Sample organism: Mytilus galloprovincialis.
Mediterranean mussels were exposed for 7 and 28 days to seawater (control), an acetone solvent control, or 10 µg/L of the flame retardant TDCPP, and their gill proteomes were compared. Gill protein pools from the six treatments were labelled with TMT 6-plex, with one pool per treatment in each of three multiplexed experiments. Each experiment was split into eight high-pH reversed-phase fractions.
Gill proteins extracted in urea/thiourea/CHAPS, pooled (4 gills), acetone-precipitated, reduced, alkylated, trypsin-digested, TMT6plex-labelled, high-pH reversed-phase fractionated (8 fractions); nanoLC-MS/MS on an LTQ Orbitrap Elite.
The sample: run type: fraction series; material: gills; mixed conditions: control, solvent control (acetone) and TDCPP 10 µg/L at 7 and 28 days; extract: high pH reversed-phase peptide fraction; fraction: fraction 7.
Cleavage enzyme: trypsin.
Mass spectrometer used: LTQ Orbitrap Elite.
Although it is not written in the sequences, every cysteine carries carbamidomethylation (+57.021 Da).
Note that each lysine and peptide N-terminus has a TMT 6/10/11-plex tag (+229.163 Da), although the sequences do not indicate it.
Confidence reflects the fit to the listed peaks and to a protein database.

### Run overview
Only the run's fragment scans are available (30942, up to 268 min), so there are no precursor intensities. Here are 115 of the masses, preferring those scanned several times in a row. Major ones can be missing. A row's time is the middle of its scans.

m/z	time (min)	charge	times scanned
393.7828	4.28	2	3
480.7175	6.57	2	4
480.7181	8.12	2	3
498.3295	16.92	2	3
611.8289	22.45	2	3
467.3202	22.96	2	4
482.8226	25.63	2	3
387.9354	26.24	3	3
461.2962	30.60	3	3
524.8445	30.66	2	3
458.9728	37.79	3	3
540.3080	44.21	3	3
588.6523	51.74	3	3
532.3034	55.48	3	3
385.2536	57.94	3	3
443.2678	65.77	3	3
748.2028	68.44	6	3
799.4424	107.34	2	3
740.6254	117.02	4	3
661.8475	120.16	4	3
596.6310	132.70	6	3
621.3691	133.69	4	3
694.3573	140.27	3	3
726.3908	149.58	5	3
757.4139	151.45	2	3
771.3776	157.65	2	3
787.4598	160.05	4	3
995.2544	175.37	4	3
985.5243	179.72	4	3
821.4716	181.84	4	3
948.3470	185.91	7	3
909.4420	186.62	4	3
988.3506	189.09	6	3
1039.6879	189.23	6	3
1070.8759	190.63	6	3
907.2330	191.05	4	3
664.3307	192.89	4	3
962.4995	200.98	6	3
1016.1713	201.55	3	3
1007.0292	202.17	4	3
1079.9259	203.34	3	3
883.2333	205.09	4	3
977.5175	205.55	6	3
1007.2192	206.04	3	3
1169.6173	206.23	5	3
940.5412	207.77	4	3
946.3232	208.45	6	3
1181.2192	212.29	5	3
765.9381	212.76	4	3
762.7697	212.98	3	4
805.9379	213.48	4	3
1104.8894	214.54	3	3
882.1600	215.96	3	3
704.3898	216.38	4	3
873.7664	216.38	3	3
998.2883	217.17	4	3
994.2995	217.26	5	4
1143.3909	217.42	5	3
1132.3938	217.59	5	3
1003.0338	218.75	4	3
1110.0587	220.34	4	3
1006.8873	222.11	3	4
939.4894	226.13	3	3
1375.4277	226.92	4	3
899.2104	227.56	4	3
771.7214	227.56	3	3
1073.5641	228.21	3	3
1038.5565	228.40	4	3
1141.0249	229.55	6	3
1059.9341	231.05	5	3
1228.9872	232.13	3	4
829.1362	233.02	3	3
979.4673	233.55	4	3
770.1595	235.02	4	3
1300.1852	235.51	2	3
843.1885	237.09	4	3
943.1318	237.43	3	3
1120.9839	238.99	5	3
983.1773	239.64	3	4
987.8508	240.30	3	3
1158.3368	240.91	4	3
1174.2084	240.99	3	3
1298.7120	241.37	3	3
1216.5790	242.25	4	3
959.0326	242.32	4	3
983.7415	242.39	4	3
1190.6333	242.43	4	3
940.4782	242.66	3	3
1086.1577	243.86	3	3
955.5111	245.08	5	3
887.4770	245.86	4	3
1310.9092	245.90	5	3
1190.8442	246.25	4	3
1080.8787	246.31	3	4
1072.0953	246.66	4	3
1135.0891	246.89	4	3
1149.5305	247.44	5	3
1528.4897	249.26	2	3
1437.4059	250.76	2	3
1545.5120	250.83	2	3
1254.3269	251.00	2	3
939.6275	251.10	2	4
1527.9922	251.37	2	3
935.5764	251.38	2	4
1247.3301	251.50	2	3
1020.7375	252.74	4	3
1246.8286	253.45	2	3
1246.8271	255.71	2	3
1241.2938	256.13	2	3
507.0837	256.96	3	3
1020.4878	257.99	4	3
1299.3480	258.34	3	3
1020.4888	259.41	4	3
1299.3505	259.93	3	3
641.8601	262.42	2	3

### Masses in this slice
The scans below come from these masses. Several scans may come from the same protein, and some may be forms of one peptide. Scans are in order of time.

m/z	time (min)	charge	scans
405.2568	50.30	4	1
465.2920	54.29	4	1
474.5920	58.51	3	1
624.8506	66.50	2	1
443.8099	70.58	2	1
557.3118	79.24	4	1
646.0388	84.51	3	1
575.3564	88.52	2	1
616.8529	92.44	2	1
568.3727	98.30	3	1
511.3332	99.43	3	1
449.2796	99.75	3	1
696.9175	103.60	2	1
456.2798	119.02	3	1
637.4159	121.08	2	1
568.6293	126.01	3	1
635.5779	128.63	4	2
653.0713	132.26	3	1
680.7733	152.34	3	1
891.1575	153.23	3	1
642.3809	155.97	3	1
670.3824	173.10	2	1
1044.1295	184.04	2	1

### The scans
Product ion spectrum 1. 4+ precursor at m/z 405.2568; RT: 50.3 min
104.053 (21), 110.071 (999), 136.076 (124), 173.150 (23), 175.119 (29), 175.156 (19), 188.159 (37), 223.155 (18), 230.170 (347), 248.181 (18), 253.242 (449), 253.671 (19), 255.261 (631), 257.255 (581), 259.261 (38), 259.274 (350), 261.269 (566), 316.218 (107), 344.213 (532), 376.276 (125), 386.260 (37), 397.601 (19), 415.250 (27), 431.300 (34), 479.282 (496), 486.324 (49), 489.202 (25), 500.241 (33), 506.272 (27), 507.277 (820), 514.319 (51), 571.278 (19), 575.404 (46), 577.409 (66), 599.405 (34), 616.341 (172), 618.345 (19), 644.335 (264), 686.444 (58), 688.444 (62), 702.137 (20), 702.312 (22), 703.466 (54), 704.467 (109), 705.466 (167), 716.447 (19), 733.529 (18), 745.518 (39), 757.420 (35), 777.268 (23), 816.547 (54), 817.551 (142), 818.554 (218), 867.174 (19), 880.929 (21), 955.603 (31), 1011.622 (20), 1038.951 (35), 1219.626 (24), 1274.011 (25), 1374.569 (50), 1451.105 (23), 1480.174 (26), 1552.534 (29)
Peak assignments: 376.276 [y1+], 733.529 [y2+], 431.300 [y3++], 344.213 [b1+], 507.277 [b2+], 644.335 [b3+], 757.420 [b4+], 316.218 [a1+], 479.282 [a2+], 616.341 [a3+], 486.324 [internal QK], 599.405 [internal IQK], 110.071 [immonium H], 136.076 [immonium Y], 230.170 [tag ion]
Top candidate: NYHIQKK
Probability correct: 99%
From: Large subunit ribosomal protein L37e (MGAL_10B070291, A0A8B6BGD5)

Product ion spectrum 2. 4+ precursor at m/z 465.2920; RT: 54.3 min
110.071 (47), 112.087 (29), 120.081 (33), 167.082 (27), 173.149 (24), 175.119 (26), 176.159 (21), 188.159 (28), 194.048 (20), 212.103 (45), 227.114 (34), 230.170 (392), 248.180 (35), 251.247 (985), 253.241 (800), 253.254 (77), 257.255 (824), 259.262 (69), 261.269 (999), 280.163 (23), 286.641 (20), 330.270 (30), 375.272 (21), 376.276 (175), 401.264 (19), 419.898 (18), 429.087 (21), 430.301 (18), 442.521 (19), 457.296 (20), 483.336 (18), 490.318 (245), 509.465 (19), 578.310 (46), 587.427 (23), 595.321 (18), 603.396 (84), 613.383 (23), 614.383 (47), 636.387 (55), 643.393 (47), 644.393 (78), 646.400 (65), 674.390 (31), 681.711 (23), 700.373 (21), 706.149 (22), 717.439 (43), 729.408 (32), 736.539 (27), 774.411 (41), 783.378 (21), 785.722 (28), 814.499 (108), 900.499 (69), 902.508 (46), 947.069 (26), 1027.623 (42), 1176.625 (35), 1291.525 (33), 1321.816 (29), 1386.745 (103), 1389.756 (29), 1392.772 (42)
Peak assignments: 376.276 [y1+], 490.318 [y2+], 603.396 [y3+], 717.439 [y4+], 814.499 [y5+], 587.427 [b1+], 401.264 [b3++], 1027.623 [b5-NH3+], 112.087 [immonium R-NH3], 230.170 [tag ion]
Top candidate: KVDSRPNINK
Probability correct: 90%
From: FERM domain-containing protein (MGAL_10B020586, A0A8B6CA82)

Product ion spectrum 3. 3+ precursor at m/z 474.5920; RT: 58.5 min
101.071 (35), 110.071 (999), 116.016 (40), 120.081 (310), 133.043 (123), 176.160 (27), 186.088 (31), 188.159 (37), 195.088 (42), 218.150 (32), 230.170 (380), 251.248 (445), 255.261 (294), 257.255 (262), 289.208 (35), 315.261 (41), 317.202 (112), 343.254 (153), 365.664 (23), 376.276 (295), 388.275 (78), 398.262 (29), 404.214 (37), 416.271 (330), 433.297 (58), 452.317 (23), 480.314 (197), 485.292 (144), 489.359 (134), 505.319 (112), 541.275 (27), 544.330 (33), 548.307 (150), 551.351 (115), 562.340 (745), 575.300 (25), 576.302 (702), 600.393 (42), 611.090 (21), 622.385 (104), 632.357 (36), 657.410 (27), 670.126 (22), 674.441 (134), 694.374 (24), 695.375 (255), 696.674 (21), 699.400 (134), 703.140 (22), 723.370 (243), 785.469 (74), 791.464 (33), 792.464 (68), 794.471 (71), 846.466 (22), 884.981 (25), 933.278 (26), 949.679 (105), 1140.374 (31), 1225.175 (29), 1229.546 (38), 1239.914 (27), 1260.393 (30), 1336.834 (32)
Peak assignments: 376.276 [y1+], 505.319 [y2+], 562.340 [y3+], 699.400 [y4+], 846.466 [y5+], 317.202 [b1+], 416.271 [b2+], 576.302 [b3+], 723.370 [b4+], 544.330 [y3-H2O+], 398.262 [b2-H2O+], 289.208 [a1+], 388.275 [a2+], 548.307 [a3+], 695.375 [a4+], 195.088 [internal HG], 110.071 [immonium H], 120.081 [immonium F], 133.043 [immonium C(cam)], 230.170 [tag ion]
Top candidate: SVCFHGEK
Probability correct: 99%
From: Fibrinogen C-terminal domain-containing protein (MGAL_10B030264, A0A8B6HQ85)

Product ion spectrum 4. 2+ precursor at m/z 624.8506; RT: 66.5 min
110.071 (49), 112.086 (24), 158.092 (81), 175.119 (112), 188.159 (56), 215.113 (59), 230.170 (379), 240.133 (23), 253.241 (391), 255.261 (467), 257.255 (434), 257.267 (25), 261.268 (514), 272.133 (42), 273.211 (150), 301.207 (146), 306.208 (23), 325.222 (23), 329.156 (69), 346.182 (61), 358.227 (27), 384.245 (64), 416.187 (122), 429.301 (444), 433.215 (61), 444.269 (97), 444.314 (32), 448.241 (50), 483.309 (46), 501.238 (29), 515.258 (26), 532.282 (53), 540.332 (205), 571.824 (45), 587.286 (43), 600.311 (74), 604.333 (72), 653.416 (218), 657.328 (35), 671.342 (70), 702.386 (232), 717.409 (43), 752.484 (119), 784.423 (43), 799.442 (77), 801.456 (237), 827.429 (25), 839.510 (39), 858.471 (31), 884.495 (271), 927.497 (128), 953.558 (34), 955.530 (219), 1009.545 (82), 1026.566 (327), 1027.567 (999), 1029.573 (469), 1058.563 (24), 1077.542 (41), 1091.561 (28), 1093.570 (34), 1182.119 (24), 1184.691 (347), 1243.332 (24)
Peak assignments: 175.119 [y1+], 346.182 [y4+], 433.215 [y5+], 532.282 [y6+], 702.386 [y8+], 801.456 [y9+], 301.207 [b1+], 448.241 [b2+], 604.333 [b4+], 717.409 [b5+], 158.092 [y1-NH3+], 215.113 [y2-NH3+], 272.133 [y3-NH3+], 329.156 [y4-NH3+], 416.187 [y5-NH3+], 515.258 [y6-NH3+], 784.423 [y9-NH3+], 884.495 [y10-CH4SO+], 384.245 [b2-CH4SO+], 483.309 [b3-CH4SO+], 540.332 [b4-CH4SO+], 653.416 [b5-CH4SO+], 752.484 [b6-CH4SO+], 953.558 [b9-CH4SO+], 273.211 [a1+], 112.086 [immonium R-NH3], 230.170 [tag ion]
Top candidate: AM(ox)VGIVSGGGR
Probability correct: 99%
From: Large ribosomal subunit protein uL2 (MGAL_10B002447, A0A8B6C5C7)

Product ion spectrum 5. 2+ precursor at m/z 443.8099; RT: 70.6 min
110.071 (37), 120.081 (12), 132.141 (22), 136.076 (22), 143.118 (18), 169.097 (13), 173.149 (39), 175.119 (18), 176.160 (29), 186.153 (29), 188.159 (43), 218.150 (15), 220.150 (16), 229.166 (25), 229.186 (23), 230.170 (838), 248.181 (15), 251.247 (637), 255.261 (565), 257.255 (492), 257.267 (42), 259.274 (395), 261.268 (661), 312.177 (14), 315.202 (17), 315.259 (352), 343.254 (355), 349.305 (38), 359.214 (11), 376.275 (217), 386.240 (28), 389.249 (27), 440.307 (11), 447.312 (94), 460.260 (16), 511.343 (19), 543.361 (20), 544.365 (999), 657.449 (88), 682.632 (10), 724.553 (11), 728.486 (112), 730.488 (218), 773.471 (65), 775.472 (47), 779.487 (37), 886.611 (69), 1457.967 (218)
Peak assignments: nothing assigned
Top candidate: no confident match

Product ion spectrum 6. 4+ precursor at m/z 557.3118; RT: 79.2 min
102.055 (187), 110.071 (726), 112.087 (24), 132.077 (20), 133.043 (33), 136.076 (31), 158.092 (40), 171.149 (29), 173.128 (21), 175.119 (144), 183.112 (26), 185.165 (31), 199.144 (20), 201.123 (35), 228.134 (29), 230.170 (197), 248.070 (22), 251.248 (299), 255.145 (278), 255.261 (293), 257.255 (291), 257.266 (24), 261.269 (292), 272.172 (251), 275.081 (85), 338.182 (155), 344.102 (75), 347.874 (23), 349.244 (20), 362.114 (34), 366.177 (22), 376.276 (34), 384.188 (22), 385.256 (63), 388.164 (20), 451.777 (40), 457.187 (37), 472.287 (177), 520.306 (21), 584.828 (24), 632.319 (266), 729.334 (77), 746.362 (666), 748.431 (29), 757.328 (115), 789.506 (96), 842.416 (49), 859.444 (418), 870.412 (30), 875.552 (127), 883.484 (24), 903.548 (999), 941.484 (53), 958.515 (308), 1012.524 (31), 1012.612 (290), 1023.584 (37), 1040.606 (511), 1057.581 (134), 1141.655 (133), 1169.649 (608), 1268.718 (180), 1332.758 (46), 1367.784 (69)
Peak assignments: 175.119 [y1+], 272.172 [y2+], 385.256 [y3+], 472.287 [y4+], 632.319 [y5+], 746.362 [y6+], 859.444 [y7+], 958.515 [y8+], 1057.581 [y9+], 789.506 [b3+], 903.548 [b4+], 1040.606 [b5+], 1169.649 [b6+], 1268.718 [b7+], 1367.784 [b8+], 158.092 [y1-NH3+], 255.145 [y2-NH3+], 228.134 [y4-NH3++], 729.334 [y6-NH3+], 842.416 [y7-NH3+], 941.484 [y8-NH3+], 1023.584 [b5-NH3+], 875.552 [a4+], 1012.612 [a5+], 1141.655 [a6+], 171.149 [internal VV-CO], 173.128 [internal SI-CO], 183.112 [internal SI-H2O], 199.144 [internal VV], 201.123 [internal SI], 248.070 [internal CS], 275.081 [internal NC], 344.102 [internal NCS-H2O], 362.114 [internal NCS], 366.177 [internal HEV], 388.164 [internal INC], 102.055 [immonium E], 110.071 [immonium H], 112.087 [immonium R-NH3], 133.043 [immonium C(cam)], 230.170 [tag ion]
Top candidate: KMANHEVVINCSIPR
Probability correct: 99%
From: Enabled (MGAL_10B029525, A0A8B6FUH7)

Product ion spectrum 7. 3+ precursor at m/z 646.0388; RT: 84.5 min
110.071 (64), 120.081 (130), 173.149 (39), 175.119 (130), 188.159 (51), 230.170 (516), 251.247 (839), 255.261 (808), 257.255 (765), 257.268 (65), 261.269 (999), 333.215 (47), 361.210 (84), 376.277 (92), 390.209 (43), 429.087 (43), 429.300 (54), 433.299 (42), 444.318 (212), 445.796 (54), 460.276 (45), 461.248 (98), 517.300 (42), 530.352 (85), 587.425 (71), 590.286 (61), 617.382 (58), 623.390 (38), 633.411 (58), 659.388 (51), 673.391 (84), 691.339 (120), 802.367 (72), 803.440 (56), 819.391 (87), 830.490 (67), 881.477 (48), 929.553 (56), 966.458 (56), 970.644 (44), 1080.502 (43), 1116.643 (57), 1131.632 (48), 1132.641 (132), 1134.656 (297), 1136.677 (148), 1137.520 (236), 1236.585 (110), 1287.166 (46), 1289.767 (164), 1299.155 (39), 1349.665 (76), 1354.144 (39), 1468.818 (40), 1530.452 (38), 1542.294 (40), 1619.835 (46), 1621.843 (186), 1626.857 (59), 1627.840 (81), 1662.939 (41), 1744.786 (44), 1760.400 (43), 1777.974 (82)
Peak assignments: 175.119 [y1+], 390.209 [y3+], 461.248 [y4+], 590.286 [y5+], 691.339 [y6+], 819.391 [y7+], 966.458 [y8+], 1080.502 [y9+], 1137.520 [y10+], 1236.585 [y11+], 1349.665 [y12+], 587.425 [b1+], 970.644 [b5+], 623.390 [b7++], 802.367 [y7-NH3+], 120.081 [immonium F], 230.170 [tag ion]
Top candidate: KLVGNFQTEASQR
Probability correct: 99%
From: CW-type domain-containing protein (MGAL_10B024921, A0A8B6FBD8)
Probably mixed in: MVGGVSPGK (2+), giving 376.277 [y1+], 460.276 [b2+], 517.300 [b3+], 530.352 [y3+], 617.382 [y4+], 673.391 [b5+], 830.490 [y7+], 929.553 [y8+]

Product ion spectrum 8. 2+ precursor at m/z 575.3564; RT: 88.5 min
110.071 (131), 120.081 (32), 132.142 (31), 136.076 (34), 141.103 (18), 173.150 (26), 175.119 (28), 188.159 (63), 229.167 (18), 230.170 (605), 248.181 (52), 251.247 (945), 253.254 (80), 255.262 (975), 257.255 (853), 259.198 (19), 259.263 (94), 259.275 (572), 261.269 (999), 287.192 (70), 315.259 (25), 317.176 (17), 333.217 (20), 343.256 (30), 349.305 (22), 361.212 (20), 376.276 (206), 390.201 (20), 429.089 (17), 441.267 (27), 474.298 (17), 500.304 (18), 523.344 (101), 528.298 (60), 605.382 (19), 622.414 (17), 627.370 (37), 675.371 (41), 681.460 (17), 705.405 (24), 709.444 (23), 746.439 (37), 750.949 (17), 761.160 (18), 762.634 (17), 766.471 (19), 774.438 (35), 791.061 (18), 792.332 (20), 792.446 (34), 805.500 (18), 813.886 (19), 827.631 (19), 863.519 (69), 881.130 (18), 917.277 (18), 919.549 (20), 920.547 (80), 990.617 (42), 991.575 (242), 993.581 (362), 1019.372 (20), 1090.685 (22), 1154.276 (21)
Peak assignments: 376.276 [y1+], 523.344 [y2+], 622.414 [y3+], 709.444 [y4+], 766.471 [y5+], 863.519 [y6+], 287.192 [b1+], 441.267 [b3+], 528.298 [b4+], 627.370 [b5+], 774.438 [b6+], 605.382 [y3-NH3+], 259.198 [a1+], 500.304 [a4+], 746.439 [a6+], 120.081 [immonium F], 230.170 [tag ion]
Top candidate: GPGSVFK
Probability correct: 90%
From: Large ribosomal subunit protein uL2 (MGAL_10B002447, A0A8B6C5C7)

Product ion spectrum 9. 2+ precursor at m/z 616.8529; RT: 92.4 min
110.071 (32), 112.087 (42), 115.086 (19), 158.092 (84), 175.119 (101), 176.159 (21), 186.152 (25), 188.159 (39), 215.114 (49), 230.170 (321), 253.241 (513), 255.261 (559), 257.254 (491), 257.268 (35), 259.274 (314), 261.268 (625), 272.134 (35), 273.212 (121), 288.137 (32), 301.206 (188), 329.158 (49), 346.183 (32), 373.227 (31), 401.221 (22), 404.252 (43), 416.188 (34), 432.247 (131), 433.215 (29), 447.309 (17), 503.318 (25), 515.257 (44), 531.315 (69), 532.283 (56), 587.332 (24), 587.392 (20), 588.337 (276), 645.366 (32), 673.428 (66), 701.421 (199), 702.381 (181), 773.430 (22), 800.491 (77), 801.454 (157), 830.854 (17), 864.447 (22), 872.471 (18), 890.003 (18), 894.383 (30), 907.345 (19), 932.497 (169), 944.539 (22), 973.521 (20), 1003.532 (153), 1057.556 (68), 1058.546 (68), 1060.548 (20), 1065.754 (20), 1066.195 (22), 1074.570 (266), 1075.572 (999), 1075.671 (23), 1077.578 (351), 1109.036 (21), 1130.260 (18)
Relative to scan 4, this peptide measures about 16.00 Da lighter. Recurring here: that scan's b1+, y1+, y4+, y5+, y6+, y8+ and y9+. Moved by the same mass: scan 4's b2+ to 432.247, b4+ to 588.337, b5+ to 701.421.
Peak assignments: 175.119 [y1+], 346.183 [y4+], 433.215 [y5+], 532.283 [y6+], 645.366 [y7+], 702.381 [y8+], 801.454 [y9+], 932.497 [y10+], 301.206 [b1+], 432.247 [b2+], 531.315 [b3+], 588.337 [b4+], 701.421 [b5+], 800.491 [b6+], 944.539 [b8+], 158.092 [y1-NH3+], 215.114 [y2-NH3+], 272.134 [y3-NH3+], 329.158 [y4-NH3+], 416.188 [y5-NH3+], 515.257 [y6-NH3+], 273.212 [a1+], 404.252 [a2+], 503.318 [a3+], 673.428 [a5+], 288.137 [internal MVG], 401.221 [internal MVGI], 112.087 [immonium R-NH3], 230.170 [tag ion]
Top candidate: AMVGIVSGGGR
Probability correct: 99%
From: Large ribosomal subunit protein uL2 (MGAL_10B002447, A0A8B6C5C7)

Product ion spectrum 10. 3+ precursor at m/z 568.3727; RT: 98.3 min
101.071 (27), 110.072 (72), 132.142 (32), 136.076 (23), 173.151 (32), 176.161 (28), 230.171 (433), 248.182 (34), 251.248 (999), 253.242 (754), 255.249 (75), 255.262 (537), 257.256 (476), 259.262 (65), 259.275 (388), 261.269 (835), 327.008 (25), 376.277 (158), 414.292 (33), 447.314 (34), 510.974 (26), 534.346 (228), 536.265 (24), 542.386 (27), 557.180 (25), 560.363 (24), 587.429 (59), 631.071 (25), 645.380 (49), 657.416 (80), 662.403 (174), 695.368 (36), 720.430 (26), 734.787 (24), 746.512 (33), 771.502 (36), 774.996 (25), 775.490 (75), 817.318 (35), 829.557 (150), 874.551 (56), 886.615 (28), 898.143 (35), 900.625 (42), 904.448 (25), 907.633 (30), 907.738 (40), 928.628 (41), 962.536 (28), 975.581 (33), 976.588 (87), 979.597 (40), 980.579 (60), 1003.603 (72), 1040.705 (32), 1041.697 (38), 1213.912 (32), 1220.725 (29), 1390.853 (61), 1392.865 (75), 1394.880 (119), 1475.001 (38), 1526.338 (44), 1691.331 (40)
Peak assignments: 376.277 [y1+], 775.490 [y5+], 874.551 [y6+], 1003.603 [y7+], 587.429 [b1+], 829.557 [b3+], 928.628 [b4+], 900.625 [a4+], 101.071 [immonium Q], 230.171 [tag ion]
Top candidate: KLEVSLAQK
Probability correct: 45%
Other possibilities: KLEVLSAQK [30%]
From: B box-type domain-containing protein (MGAL_10B054735, A0A8B6F0J0), if the peptide is right

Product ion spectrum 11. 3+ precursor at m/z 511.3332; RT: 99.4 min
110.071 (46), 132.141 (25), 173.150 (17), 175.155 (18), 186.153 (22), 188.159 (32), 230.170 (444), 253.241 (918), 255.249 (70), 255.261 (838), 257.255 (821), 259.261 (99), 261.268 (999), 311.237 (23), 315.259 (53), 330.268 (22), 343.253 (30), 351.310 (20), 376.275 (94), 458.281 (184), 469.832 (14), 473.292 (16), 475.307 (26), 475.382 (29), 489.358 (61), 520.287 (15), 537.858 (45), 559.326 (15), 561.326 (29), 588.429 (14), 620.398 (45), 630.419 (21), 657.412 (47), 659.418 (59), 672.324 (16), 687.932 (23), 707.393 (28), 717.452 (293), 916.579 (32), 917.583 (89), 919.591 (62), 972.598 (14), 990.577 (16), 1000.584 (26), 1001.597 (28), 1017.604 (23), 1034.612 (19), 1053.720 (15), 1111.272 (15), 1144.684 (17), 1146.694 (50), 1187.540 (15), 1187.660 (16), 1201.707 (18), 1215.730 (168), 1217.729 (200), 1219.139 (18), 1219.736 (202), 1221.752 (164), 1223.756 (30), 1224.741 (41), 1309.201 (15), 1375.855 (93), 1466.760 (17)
Peak assignments: 376.275 [y1+], 489.358 [y2+], 620.398 [y3+], 717.452 [y4+], 537.858 [y5++], 343.253 [b1+], 458.281 [b2+], 315.259 [a1+], 230.170 [tag ion]
Top candidate: IDKPMLK
Probability correct: 90%
From: Large ribosomal subunit protein uL2 (MGAL_10B002447, A0A8B6C5C7)

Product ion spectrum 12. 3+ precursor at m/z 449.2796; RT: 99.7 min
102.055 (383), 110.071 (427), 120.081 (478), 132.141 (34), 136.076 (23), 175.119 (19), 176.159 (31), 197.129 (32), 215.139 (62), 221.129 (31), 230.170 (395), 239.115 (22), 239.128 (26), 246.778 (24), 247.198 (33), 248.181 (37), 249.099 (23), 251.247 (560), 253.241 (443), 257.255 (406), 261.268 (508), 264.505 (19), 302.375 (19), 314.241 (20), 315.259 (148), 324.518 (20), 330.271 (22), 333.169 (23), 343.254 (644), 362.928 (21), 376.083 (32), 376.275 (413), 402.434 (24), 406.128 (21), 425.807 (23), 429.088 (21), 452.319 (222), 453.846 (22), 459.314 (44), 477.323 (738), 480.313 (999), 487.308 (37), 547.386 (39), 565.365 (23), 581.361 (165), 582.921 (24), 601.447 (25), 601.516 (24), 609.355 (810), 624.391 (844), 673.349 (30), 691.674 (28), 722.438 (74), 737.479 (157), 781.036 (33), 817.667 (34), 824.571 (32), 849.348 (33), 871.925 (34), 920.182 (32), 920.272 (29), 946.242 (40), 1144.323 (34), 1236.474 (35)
Peak assignments: 376.275 [y1+], 477.323 [y2+], 624.391 [y3+], 737.479 [y4+], 343.254 [b1+], 480.313 [b2+], 609.355 [b3+], 722.438 [b4+], 459.314 [y2-H2O+], 315.259 [a1+], 452.319 [a2+], 581.361 [a3+], 102.055 [immonium E], 110.071 [immonium H], 120.081 [immonium F], 230.170 [tag ion]
Top candidate: LHEIFTK
Probability correct: 98%
From: Solute carrier family 25 (Mitochondrial phosphate transporter), member 23/24/25/41 (MGAL_10B016271, A0A8B6GJA5)

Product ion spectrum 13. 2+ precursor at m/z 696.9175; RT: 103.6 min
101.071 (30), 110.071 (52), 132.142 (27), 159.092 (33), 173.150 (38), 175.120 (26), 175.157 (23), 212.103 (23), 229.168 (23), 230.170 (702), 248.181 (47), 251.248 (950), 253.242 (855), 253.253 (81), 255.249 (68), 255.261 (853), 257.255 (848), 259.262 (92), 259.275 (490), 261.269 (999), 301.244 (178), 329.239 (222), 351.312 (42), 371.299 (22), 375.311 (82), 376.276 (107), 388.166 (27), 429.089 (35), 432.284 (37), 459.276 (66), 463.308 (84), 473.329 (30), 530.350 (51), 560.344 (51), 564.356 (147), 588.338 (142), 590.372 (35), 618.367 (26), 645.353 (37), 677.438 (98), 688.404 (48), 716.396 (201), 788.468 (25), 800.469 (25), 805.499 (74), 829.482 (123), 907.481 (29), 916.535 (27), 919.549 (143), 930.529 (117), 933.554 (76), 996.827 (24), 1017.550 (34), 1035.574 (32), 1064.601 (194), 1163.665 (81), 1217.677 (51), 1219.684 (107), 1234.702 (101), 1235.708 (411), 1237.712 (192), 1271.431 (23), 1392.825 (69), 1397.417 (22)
Peak assignments: 376.276 [y1+], 463.308 [y2+], 564.356 [y3+], 677.438 [y4+], 805.499 [y5+], 933.554 [y6+], 1064.601 [y7+], 329.239 [b1+], 588.338 [b3+], 716.396 [b4+], 829.482 [b5+], 930.529 [b6+], 788.468 [y5-NH3+], 916.535 [y6-NH3+], 301.244 [a1+], 432.284 [a2+], 560.344 [a3+], 688.404 [parent-NH3++], 1392.825 [parent+], 101.071 [immonium Q], 230.170 [tag ion]
Top candidate: VMQQLTSK
Probability correct: 99%
From: Intraflagellar transport protein 74 (MGAL_10B066030, A0A8B6GD36)

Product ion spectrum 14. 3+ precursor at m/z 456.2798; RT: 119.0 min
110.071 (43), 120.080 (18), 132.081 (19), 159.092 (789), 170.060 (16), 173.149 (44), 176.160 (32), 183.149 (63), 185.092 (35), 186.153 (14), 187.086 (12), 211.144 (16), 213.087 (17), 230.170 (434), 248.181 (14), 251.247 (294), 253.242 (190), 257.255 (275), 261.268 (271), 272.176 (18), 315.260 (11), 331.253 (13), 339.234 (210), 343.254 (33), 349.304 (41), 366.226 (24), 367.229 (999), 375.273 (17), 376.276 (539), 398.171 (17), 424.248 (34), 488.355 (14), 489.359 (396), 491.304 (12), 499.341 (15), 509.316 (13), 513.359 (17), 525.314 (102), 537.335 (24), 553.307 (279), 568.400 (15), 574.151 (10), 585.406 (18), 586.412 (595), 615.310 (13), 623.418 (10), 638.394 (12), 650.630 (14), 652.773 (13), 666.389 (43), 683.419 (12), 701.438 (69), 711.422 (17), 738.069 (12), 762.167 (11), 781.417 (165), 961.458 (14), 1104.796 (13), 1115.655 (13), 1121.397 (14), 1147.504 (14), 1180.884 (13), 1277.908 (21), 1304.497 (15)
Peak assignments: 376.276 [y1+], 489.359 [y2+], 586.412 [y3+], 701.438 [y4+], 367.229 [b1+], 553.307 [b2+], 666.389 [b3+], 781.417 [b4+], 568.400 [y3-H2O+], 339.234 [a1+], 525.314 [a2+], 638.394 [a3+], 183.149 [internal PL-CO], 185.092 [internal DP-CO], 211.144 [internal PL], 213.087 [internal DP], 110.071 [immonium H], 159.092 [immonium W], 230.170 [tag ion]
Top candidate: HWLDPLK
Probability correct: 99%
From: FERM domain-containing protein (MGAL_10B020586, A0A8B6CA82)

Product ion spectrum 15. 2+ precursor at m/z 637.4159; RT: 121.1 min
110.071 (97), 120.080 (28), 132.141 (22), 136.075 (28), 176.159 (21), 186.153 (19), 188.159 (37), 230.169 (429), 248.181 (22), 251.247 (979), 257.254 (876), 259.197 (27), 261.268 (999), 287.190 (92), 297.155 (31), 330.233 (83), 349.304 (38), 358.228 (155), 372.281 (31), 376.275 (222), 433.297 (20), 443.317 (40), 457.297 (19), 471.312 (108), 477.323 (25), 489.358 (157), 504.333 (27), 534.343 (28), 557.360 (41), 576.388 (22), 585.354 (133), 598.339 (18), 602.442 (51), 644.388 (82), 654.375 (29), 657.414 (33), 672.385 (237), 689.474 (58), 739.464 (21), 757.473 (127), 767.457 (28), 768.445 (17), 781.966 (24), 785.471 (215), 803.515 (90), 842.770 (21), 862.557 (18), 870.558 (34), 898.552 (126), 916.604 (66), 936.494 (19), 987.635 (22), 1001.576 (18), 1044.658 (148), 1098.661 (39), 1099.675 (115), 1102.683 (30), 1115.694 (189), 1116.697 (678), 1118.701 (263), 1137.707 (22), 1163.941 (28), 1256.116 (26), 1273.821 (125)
Peak assignments: 376.275 [y1+], 489.358 [y2+], 602.442 [y3+], 689.474 [y4+], 803.515 [y5+], 916.604 [y6+], 987.635 [y7+], 287.190 [b1+], 358.228 [b2+], 471.312 [b3+], 585.354 [b4+], 672.385 [b5+], 785.471 [b6+], 898.552 [b7+], 654.375 [b5-H2O+], 767.457 [b6-H2O+], 768.445 [b6-NH3+], 259.197 [a1+], 330.233 [a2+], 443.317 [a3+], 557.360 [a4+], 644.388 [a5+], 757.473 [a6+], 870.558 [a7+], 1273.821 [parent+], 230.169 [tag ion]
Top candidate: GALNSILK
Probability correct: 99%
From: Serine racemase (MGAL_10B036410, A0A8B6D8G7)

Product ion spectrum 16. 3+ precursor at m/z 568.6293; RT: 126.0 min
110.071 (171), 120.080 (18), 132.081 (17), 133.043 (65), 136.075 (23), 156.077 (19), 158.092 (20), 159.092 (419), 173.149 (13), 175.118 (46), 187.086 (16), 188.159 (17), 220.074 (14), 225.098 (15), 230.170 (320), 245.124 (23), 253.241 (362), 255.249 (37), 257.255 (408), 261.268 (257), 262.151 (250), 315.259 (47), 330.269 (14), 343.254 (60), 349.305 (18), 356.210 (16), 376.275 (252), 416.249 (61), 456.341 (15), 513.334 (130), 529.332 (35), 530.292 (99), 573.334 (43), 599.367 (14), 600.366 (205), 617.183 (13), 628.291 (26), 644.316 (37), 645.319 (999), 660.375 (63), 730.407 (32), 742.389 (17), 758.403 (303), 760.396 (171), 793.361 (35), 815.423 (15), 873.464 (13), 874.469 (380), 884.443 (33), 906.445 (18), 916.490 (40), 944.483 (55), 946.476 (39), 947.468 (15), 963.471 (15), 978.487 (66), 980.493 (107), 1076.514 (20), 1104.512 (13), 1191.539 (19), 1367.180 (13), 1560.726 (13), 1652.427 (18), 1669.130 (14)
Peak assignments: 376.275 [y1+], 513.334 [y2+], 600.366 [y3+], 760.396 [y4+], 946.476 [y5+], 416.249 [b1+], 530.292 [b2+], 645.319 [b3+], 758.403 [b4+], 944.483 [b5+], 1104.512 [b6+], 1191.539 [b7+], 742.389 [y4-H2O+], 628.291 [b3-NH3+], 730.407 [a4+], 916.490 [a5+], 1076.514 [a6+], 225.098 [internal SH], 110.071 [immonium H], 133.043 [immonium C(cam)], 159.092 [immonium W], 230.170 [tag ion]
Top candidate: WNDLWCSHK
Probability correct: 99%
From: C-type lectin domain-containing protein (MGAL_10B066371, A0A8B6DQ42)

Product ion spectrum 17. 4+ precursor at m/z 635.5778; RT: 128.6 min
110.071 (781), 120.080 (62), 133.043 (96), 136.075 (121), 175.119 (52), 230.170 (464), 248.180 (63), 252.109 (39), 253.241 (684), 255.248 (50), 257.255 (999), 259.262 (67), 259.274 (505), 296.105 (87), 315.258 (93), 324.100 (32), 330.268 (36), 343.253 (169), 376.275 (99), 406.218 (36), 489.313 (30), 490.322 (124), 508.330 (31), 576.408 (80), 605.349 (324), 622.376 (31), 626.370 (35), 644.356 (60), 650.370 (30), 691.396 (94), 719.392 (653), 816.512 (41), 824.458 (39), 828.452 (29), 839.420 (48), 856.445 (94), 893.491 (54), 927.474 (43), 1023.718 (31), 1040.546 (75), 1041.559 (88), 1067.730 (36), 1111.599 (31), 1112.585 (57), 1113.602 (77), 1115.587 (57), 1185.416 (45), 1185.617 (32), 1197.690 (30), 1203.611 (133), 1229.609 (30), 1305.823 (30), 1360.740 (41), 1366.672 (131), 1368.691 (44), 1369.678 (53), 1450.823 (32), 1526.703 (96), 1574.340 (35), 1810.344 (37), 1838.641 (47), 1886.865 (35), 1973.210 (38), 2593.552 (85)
Peak assignments: 376.275 [y1+], 1197.690 [y6+], 1360.740 [y7+], 343.253 [b1+], 490.322 [b2+], 605.349 [b3+], 719.392 [b4+], 856.445 [b5+], 839.420 [b5-NH3+], 315.258 [a1+], 691.396 [a4+], 828.452 [a5+], 110.071 [immonium H], 120.080 [immonium F], 133.043 [immonium C(cam)], 136.075 [immonium Y], 230.170 [tag ion]
Top candidate: LFN(deam)NHCYYFSDDKK
Probability correct: 98%
From: C-type lectin domain-containing protein (MGAL_10B066371, A0A8B6DQ42)

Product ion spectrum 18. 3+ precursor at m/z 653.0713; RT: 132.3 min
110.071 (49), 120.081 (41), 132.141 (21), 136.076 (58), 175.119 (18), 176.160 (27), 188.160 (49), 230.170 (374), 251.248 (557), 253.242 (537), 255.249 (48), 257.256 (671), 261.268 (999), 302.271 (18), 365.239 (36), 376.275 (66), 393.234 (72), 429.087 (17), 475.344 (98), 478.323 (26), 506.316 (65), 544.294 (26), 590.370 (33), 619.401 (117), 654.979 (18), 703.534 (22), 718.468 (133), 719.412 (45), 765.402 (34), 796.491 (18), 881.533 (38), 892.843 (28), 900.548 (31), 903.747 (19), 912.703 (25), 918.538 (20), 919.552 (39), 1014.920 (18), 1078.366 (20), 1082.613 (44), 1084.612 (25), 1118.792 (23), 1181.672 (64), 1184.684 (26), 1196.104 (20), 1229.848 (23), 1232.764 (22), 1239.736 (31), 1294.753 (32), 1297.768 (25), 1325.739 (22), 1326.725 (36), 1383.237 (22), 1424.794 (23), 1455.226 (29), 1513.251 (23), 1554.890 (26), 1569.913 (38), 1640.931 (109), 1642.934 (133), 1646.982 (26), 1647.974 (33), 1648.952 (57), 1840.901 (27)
Peak assignments: 376.275 [y1+], 475.344 [y2+], 590.370 [y3+], 719.412 [y4+], 1239.736 [y6+], 393.234 [b1+], 506.316 [b2+], 619.401 [b3+], 718.468 [b4+], 881.533 [b5+], 365.239 [a1+], 478.323 [a2+], 136.076 [immonium Y], 230.170 [tag ion]
Top candidate: YLLVYKEDVK
Probability correct: 90%
From: Amine oxidase (MGAL_10B022250, A0A8B6CEB9)

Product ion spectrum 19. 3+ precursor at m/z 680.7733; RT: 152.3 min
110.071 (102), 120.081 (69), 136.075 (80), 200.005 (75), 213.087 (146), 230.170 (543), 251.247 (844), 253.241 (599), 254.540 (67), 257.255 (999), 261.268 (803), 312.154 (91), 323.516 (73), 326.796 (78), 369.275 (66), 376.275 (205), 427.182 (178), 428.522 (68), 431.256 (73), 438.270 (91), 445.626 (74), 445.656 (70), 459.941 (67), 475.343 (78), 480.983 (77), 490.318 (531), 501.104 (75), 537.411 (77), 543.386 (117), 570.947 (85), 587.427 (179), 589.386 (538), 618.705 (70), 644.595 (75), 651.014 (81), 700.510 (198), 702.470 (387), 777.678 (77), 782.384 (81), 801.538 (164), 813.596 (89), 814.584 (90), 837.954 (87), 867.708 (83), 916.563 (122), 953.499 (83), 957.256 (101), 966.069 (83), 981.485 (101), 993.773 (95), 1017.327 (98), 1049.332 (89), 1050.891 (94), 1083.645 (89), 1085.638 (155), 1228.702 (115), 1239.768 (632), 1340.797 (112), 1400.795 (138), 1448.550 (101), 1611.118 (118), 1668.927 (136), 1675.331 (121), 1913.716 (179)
Peak assignments: 376.275 [y1+], 490.318 [y2+], 589.386 [y3+], 702.470 [y4+], 801.538 [y5+], 916.563 [y6+], 1340.797 [y10+], 587.427 [b1+], 700.510 [b2+], 813.596 [b3+], 1239.768 [b7+], 312.154 [internal PDV], 427.182 [internal PDVD], 230.170 [tag ion]
Top candidate: KILPDVDVLVNK
Probability correct: 99%
From: prostaglandin-endoperoxide synthase (MGAL_10B072841, A0A8B6H908)

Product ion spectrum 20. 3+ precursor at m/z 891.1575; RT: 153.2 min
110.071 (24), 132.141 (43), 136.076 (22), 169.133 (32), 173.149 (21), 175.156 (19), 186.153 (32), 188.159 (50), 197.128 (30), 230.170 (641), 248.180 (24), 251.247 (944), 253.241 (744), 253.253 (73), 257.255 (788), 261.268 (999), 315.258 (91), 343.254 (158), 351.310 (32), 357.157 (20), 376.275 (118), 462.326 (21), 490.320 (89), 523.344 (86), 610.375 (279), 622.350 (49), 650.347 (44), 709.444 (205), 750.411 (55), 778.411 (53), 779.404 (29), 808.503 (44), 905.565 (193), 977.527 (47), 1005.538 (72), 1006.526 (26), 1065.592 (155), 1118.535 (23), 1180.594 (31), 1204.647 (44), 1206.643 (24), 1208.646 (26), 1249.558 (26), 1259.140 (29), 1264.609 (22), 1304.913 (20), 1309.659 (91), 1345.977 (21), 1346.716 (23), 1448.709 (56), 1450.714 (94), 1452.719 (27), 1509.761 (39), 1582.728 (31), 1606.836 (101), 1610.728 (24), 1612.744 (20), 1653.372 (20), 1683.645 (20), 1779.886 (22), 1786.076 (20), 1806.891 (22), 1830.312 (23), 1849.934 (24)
Peak assignments: 376.275 [y1+], 523.344 [y2+], 610.375 [y3+], 709.444 [y4+], 808.503 [y5+], 905.565 [y6+], 1065.592 [y7+], 1309.659 [y9+], 343.254 [b1+], 490.320 [b2+], 650.347 [b3+], 778.411 [b4+], 1005.538 [b6+], 315.258 [a1+], 462.326 [a2+], 622.350 [a3+], 750.411 [a4+], 357.157 [internal CPV], 230.170 [tag ion]
Top candidate: LFCQNIKEDCPVVSFK
Probability correct: 99%
From: prostaglandin-endoperoxide synthase (MGAL_10B072841, A0A8B6H908)

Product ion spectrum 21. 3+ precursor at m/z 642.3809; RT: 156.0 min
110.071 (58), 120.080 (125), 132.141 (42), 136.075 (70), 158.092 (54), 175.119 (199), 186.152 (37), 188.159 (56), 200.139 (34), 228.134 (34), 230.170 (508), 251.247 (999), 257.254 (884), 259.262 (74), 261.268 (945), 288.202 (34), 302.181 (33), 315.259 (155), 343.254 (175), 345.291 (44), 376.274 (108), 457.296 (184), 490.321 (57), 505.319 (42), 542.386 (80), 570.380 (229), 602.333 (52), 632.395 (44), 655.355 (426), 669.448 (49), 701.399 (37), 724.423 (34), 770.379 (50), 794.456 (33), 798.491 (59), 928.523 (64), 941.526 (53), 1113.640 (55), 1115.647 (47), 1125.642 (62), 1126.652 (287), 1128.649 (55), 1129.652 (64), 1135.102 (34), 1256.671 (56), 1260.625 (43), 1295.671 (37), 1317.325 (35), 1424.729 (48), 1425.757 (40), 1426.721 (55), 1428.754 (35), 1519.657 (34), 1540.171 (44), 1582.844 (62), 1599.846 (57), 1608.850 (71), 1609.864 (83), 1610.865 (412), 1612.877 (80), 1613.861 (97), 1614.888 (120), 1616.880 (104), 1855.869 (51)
Peak assignments: 175.119 [y1+], 288.202 [y2+], 655.355 [y5+], 770.379 [y6+], 1256.671 [y8+], 343.254 [b1+], 457.296 [b2+], 570.380 [b3+], 669.448 [b4+], 798.491 [b5+], 158.092 [y1-NH3+], 315.259 [a1+], 542.386 [a3+], 602.333 [internal EKD], 701.399 [internal VEKD], 120.080 [immonium F], 136.075 [immonium Y], 230.170 [tag ion]
Top candidate: LNLVEKDYFGLR
Probability correct: 99%
From: FERM domain-containing protein (MGAL_10B020586, A0A8B6CA82)

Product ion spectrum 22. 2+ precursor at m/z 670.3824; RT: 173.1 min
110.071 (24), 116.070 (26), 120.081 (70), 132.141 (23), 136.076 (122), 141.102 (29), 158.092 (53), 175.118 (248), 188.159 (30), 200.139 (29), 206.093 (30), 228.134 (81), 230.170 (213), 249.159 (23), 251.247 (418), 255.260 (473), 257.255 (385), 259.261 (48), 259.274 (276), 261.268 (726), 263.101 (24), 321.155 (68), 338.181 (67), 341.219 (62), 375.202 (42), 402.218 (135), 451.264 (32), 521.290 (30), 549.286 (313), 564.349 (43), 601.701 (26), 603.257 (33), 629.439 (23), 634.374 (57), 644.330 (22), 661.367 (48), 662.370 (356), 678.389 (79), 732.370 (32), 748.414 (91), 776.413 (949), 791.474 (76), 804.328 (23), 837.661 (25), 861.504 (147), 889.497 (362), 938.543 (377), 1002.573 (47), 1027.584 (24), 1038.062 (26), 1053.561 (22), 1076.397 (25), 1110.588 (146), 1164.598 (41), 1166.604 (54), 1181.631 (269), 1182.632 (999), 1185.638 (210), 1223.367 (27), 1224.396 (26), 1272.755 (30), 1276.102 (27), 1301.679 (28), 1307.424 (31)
Peak assignments: 175.118 [y1+], 338.181 [y2+], 451.264 [y3+], 564.349 [y4+], 678.389 [y5+], 791.474 [y6+], 938.543 [y7+], 1053.561 [y8+], 402.218 [b2+], 549.286 [b3+], 662.370 [b4+], 776.413 [b5+], 889.497 [b6+], 1002.573 [b7+], 158.092 [y1-NH3+], 321.155 [y2-NH3+], 521.290 [a3+], 634.374 [a4+], 748.414 [a5+], 861.504 [a6+], 341.219 [internal LNL], 375.202 [internal FLN], 120.081 [immonium F], 136.076 [immonium Y], 230.170 [tag ion]
Top candidate: GDFLNLIYR
Probability correct: 99%
From: Peptidase M28 domain-containing protein (MGAL_10B066690, A0A8B6DKE7)

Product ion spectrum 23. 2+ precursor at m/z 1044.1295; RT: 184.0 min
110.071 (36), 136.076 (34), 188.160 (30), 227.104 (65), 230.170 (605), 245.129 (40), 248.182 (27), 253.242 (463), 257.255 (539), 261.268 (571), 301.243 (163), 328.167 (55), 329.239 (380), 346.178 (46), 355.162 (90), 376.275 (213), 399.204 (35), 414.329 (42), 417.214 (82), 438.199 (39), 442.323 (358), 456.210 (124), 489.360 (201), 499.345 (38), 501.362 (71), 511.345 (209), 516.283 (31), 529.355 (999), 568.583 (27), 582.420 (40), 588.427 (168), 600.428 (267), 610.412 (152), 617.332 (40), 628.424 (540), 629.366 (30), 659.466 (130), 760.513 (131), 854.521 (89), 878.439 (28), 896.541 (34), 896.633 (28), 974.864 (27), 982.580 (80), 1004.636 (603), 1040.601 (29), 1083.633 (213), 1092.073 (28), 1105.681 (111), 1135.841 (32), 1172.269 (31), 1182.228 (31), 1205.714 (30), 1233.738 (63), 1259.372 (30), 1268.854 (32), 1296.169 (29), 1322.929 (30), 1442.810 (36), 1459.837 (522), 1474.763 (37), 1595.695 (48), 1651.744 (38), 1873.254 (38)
Peak assignments: 376.275 [y1+], 489.360 [y2+], 588.427 [y3+], 659.466 [y4+], 760.513 [y5+], 1004.636 [y7+], 1105.681 [y8+], 1233.738 [y9+], 1459.837 [y11+], 329.239 [b1+], 442.323 [b2+], 529.355 [b3+], 628.424 [b4+], 854.521 [b6+], 982.580 [b7+], 1083.633 [b8+], 1442.810 [y11-NH3+], 511.345 [b3-H2O+], 610.412 [b4-H2O+], 301.243 [a1+], 414.329 [a2+], 501.362 [a3+], 600.428 [a4+], 227.104 [internal PE], 245.129 [internal PF], 328.167 [internal TPF-H2O], 346.178 [internal TPF], 355.162 [internal PEQ], 417.214 [internal PFTA], 456.210 [internal PEQT], 516.283 [internal PFTAV], 629.366 [internal PFTAVL], 230.170 [tag ion]
Top candidate: VLSVPEQTPFTAVLK
Probability correct: 99%
From: Ubiquitin-fold modifier 1 (MGAL_10B019624, A0A8B6EHJ9)

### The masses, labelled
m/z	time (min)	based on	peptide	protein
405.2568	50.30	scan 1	NYHIQKK	Large subunit ribosomal protein L37e (A0A8B6BGD5)
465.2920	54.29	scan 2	KVDSRPNINK	FERM domain-containing protein (A0A8B6CA82)
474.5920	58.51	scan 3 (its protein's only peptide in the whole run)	SVCFHGEK	Fibrinogen C-terminal domain-containing protein (A0A8B6HQ85) (rests on one peptide)
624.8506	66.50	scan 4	AM(ox)VGIVSGGGR	Large ribosomal subunit protein uL2 (A0A8B6C5C7)
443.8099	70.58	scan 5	not assigned	-
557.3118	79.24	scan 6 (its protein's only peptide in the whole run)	KMANHEVVINCSIPR	Enabled (A0A8B6FUH7) (rests on one peptide)
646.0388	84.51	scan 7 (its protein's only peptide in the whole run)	KLVGNFQTEASQR	CW-type domain-containing protein (A0A8B6FBD8) (rests on one peptide)
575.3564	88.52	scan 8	GPGSVFK	Large ribosomal subunit protein uL2 (A0A8B6C5C7)
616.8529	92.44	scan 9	AMVGIVSGGGR	Large ribosomal subunit protein uL2 (A0A8B6C5C7)
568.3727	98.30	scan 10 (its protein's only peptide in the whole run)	KLEVSLAQK (only a guess)	B box-type domain-containing protein (A0A8B6F0J0), if the peptide is right (rests on one peptide)
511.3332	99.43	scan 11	IDKPMLK	Large ribosomal subunit protein uL2 (A0A8B6C5C7)
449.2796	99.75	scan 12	LHEIFTK	Solute carrier family 25 (Mitochondrial phosphate transporter), member 23/24/25/41 (A0A8B6GJA5)
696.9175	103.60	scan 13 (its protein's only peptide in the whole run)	VMQQLTSK	Intraflagellar transport protein 74 (A0A8B6GD36) (rests on one peptide)
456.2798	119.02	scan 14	HWLDPLK	FERM domain-containing protein (A0A8B6CA82)
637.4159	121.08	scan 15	GALNSILK	Serine racemase (A0A8B6D8G7)
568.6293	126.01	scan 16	WNDLWCSHK	C-type lectin domain-containing protein (A0A8B6DQ42)
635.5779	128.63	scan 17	LFN(deam)NHCYYFSDDKK	C-type lectin domain-containing protein (A0A8B6DQ42)
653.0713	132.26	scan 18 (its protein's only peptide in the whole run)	YLLVYKEDVK	Amine oxidase (A0A8B6CEB9) (rests on one peptide)
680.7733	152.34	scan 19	KILPDVDVLVNK	prostaglandin-endoperoxide synthase (A0A8B6H908)
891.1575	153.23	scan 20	LFCQNIKEDCPVVSFK	prostaglandin-endoperoxide synthase (A0A8B6H908)
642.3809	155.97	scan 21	LNLVEKDYFGLR	FERM domain-containing protein (A0A8B6CA82)
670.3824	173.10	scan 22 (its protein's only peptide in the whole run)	GDFLNLIYR	Peptidase M28 domain-containing protein (A0A8B6DKE7) (rests on one peptide)
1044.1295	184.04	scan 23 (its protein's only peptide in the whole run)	VLSVPEQTPFTAVLK	Ubiquitin-fold modifier 1 (A0A8B6EHJ9) (rests on one peptide)

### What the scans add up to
- Scans 2, 14 and 21: 3 peptides of FERM domain-containing protein (MGAL_10B020586, A0A8B6CA82). These scans cover residues 49-60, 69-75 and 373-382 of its 650 residues.
- Scans 4, 8, 9 and 11: 3 peptides of Large ribosomal subunit protein uL2 (MGAL_10B002447, A0A8B6C5C7). These scans cover residues 11-17 and 164-181 of its 260 residues.
- Scans 16 and 17: 2 peptides of C-type lectin domain-containing protein (MGAL_10B066371, A0A8B6DQ42). These scans cover residues 54-67 and 160-168 of its 184 residues.
- Scans 19 and 20: 2 peptides of prostaglandin-endoperoxide synthase (MGAL_10B072841, A0A8B6H908). These scans cover residues 156-167 and 551-566 of its 584 residues.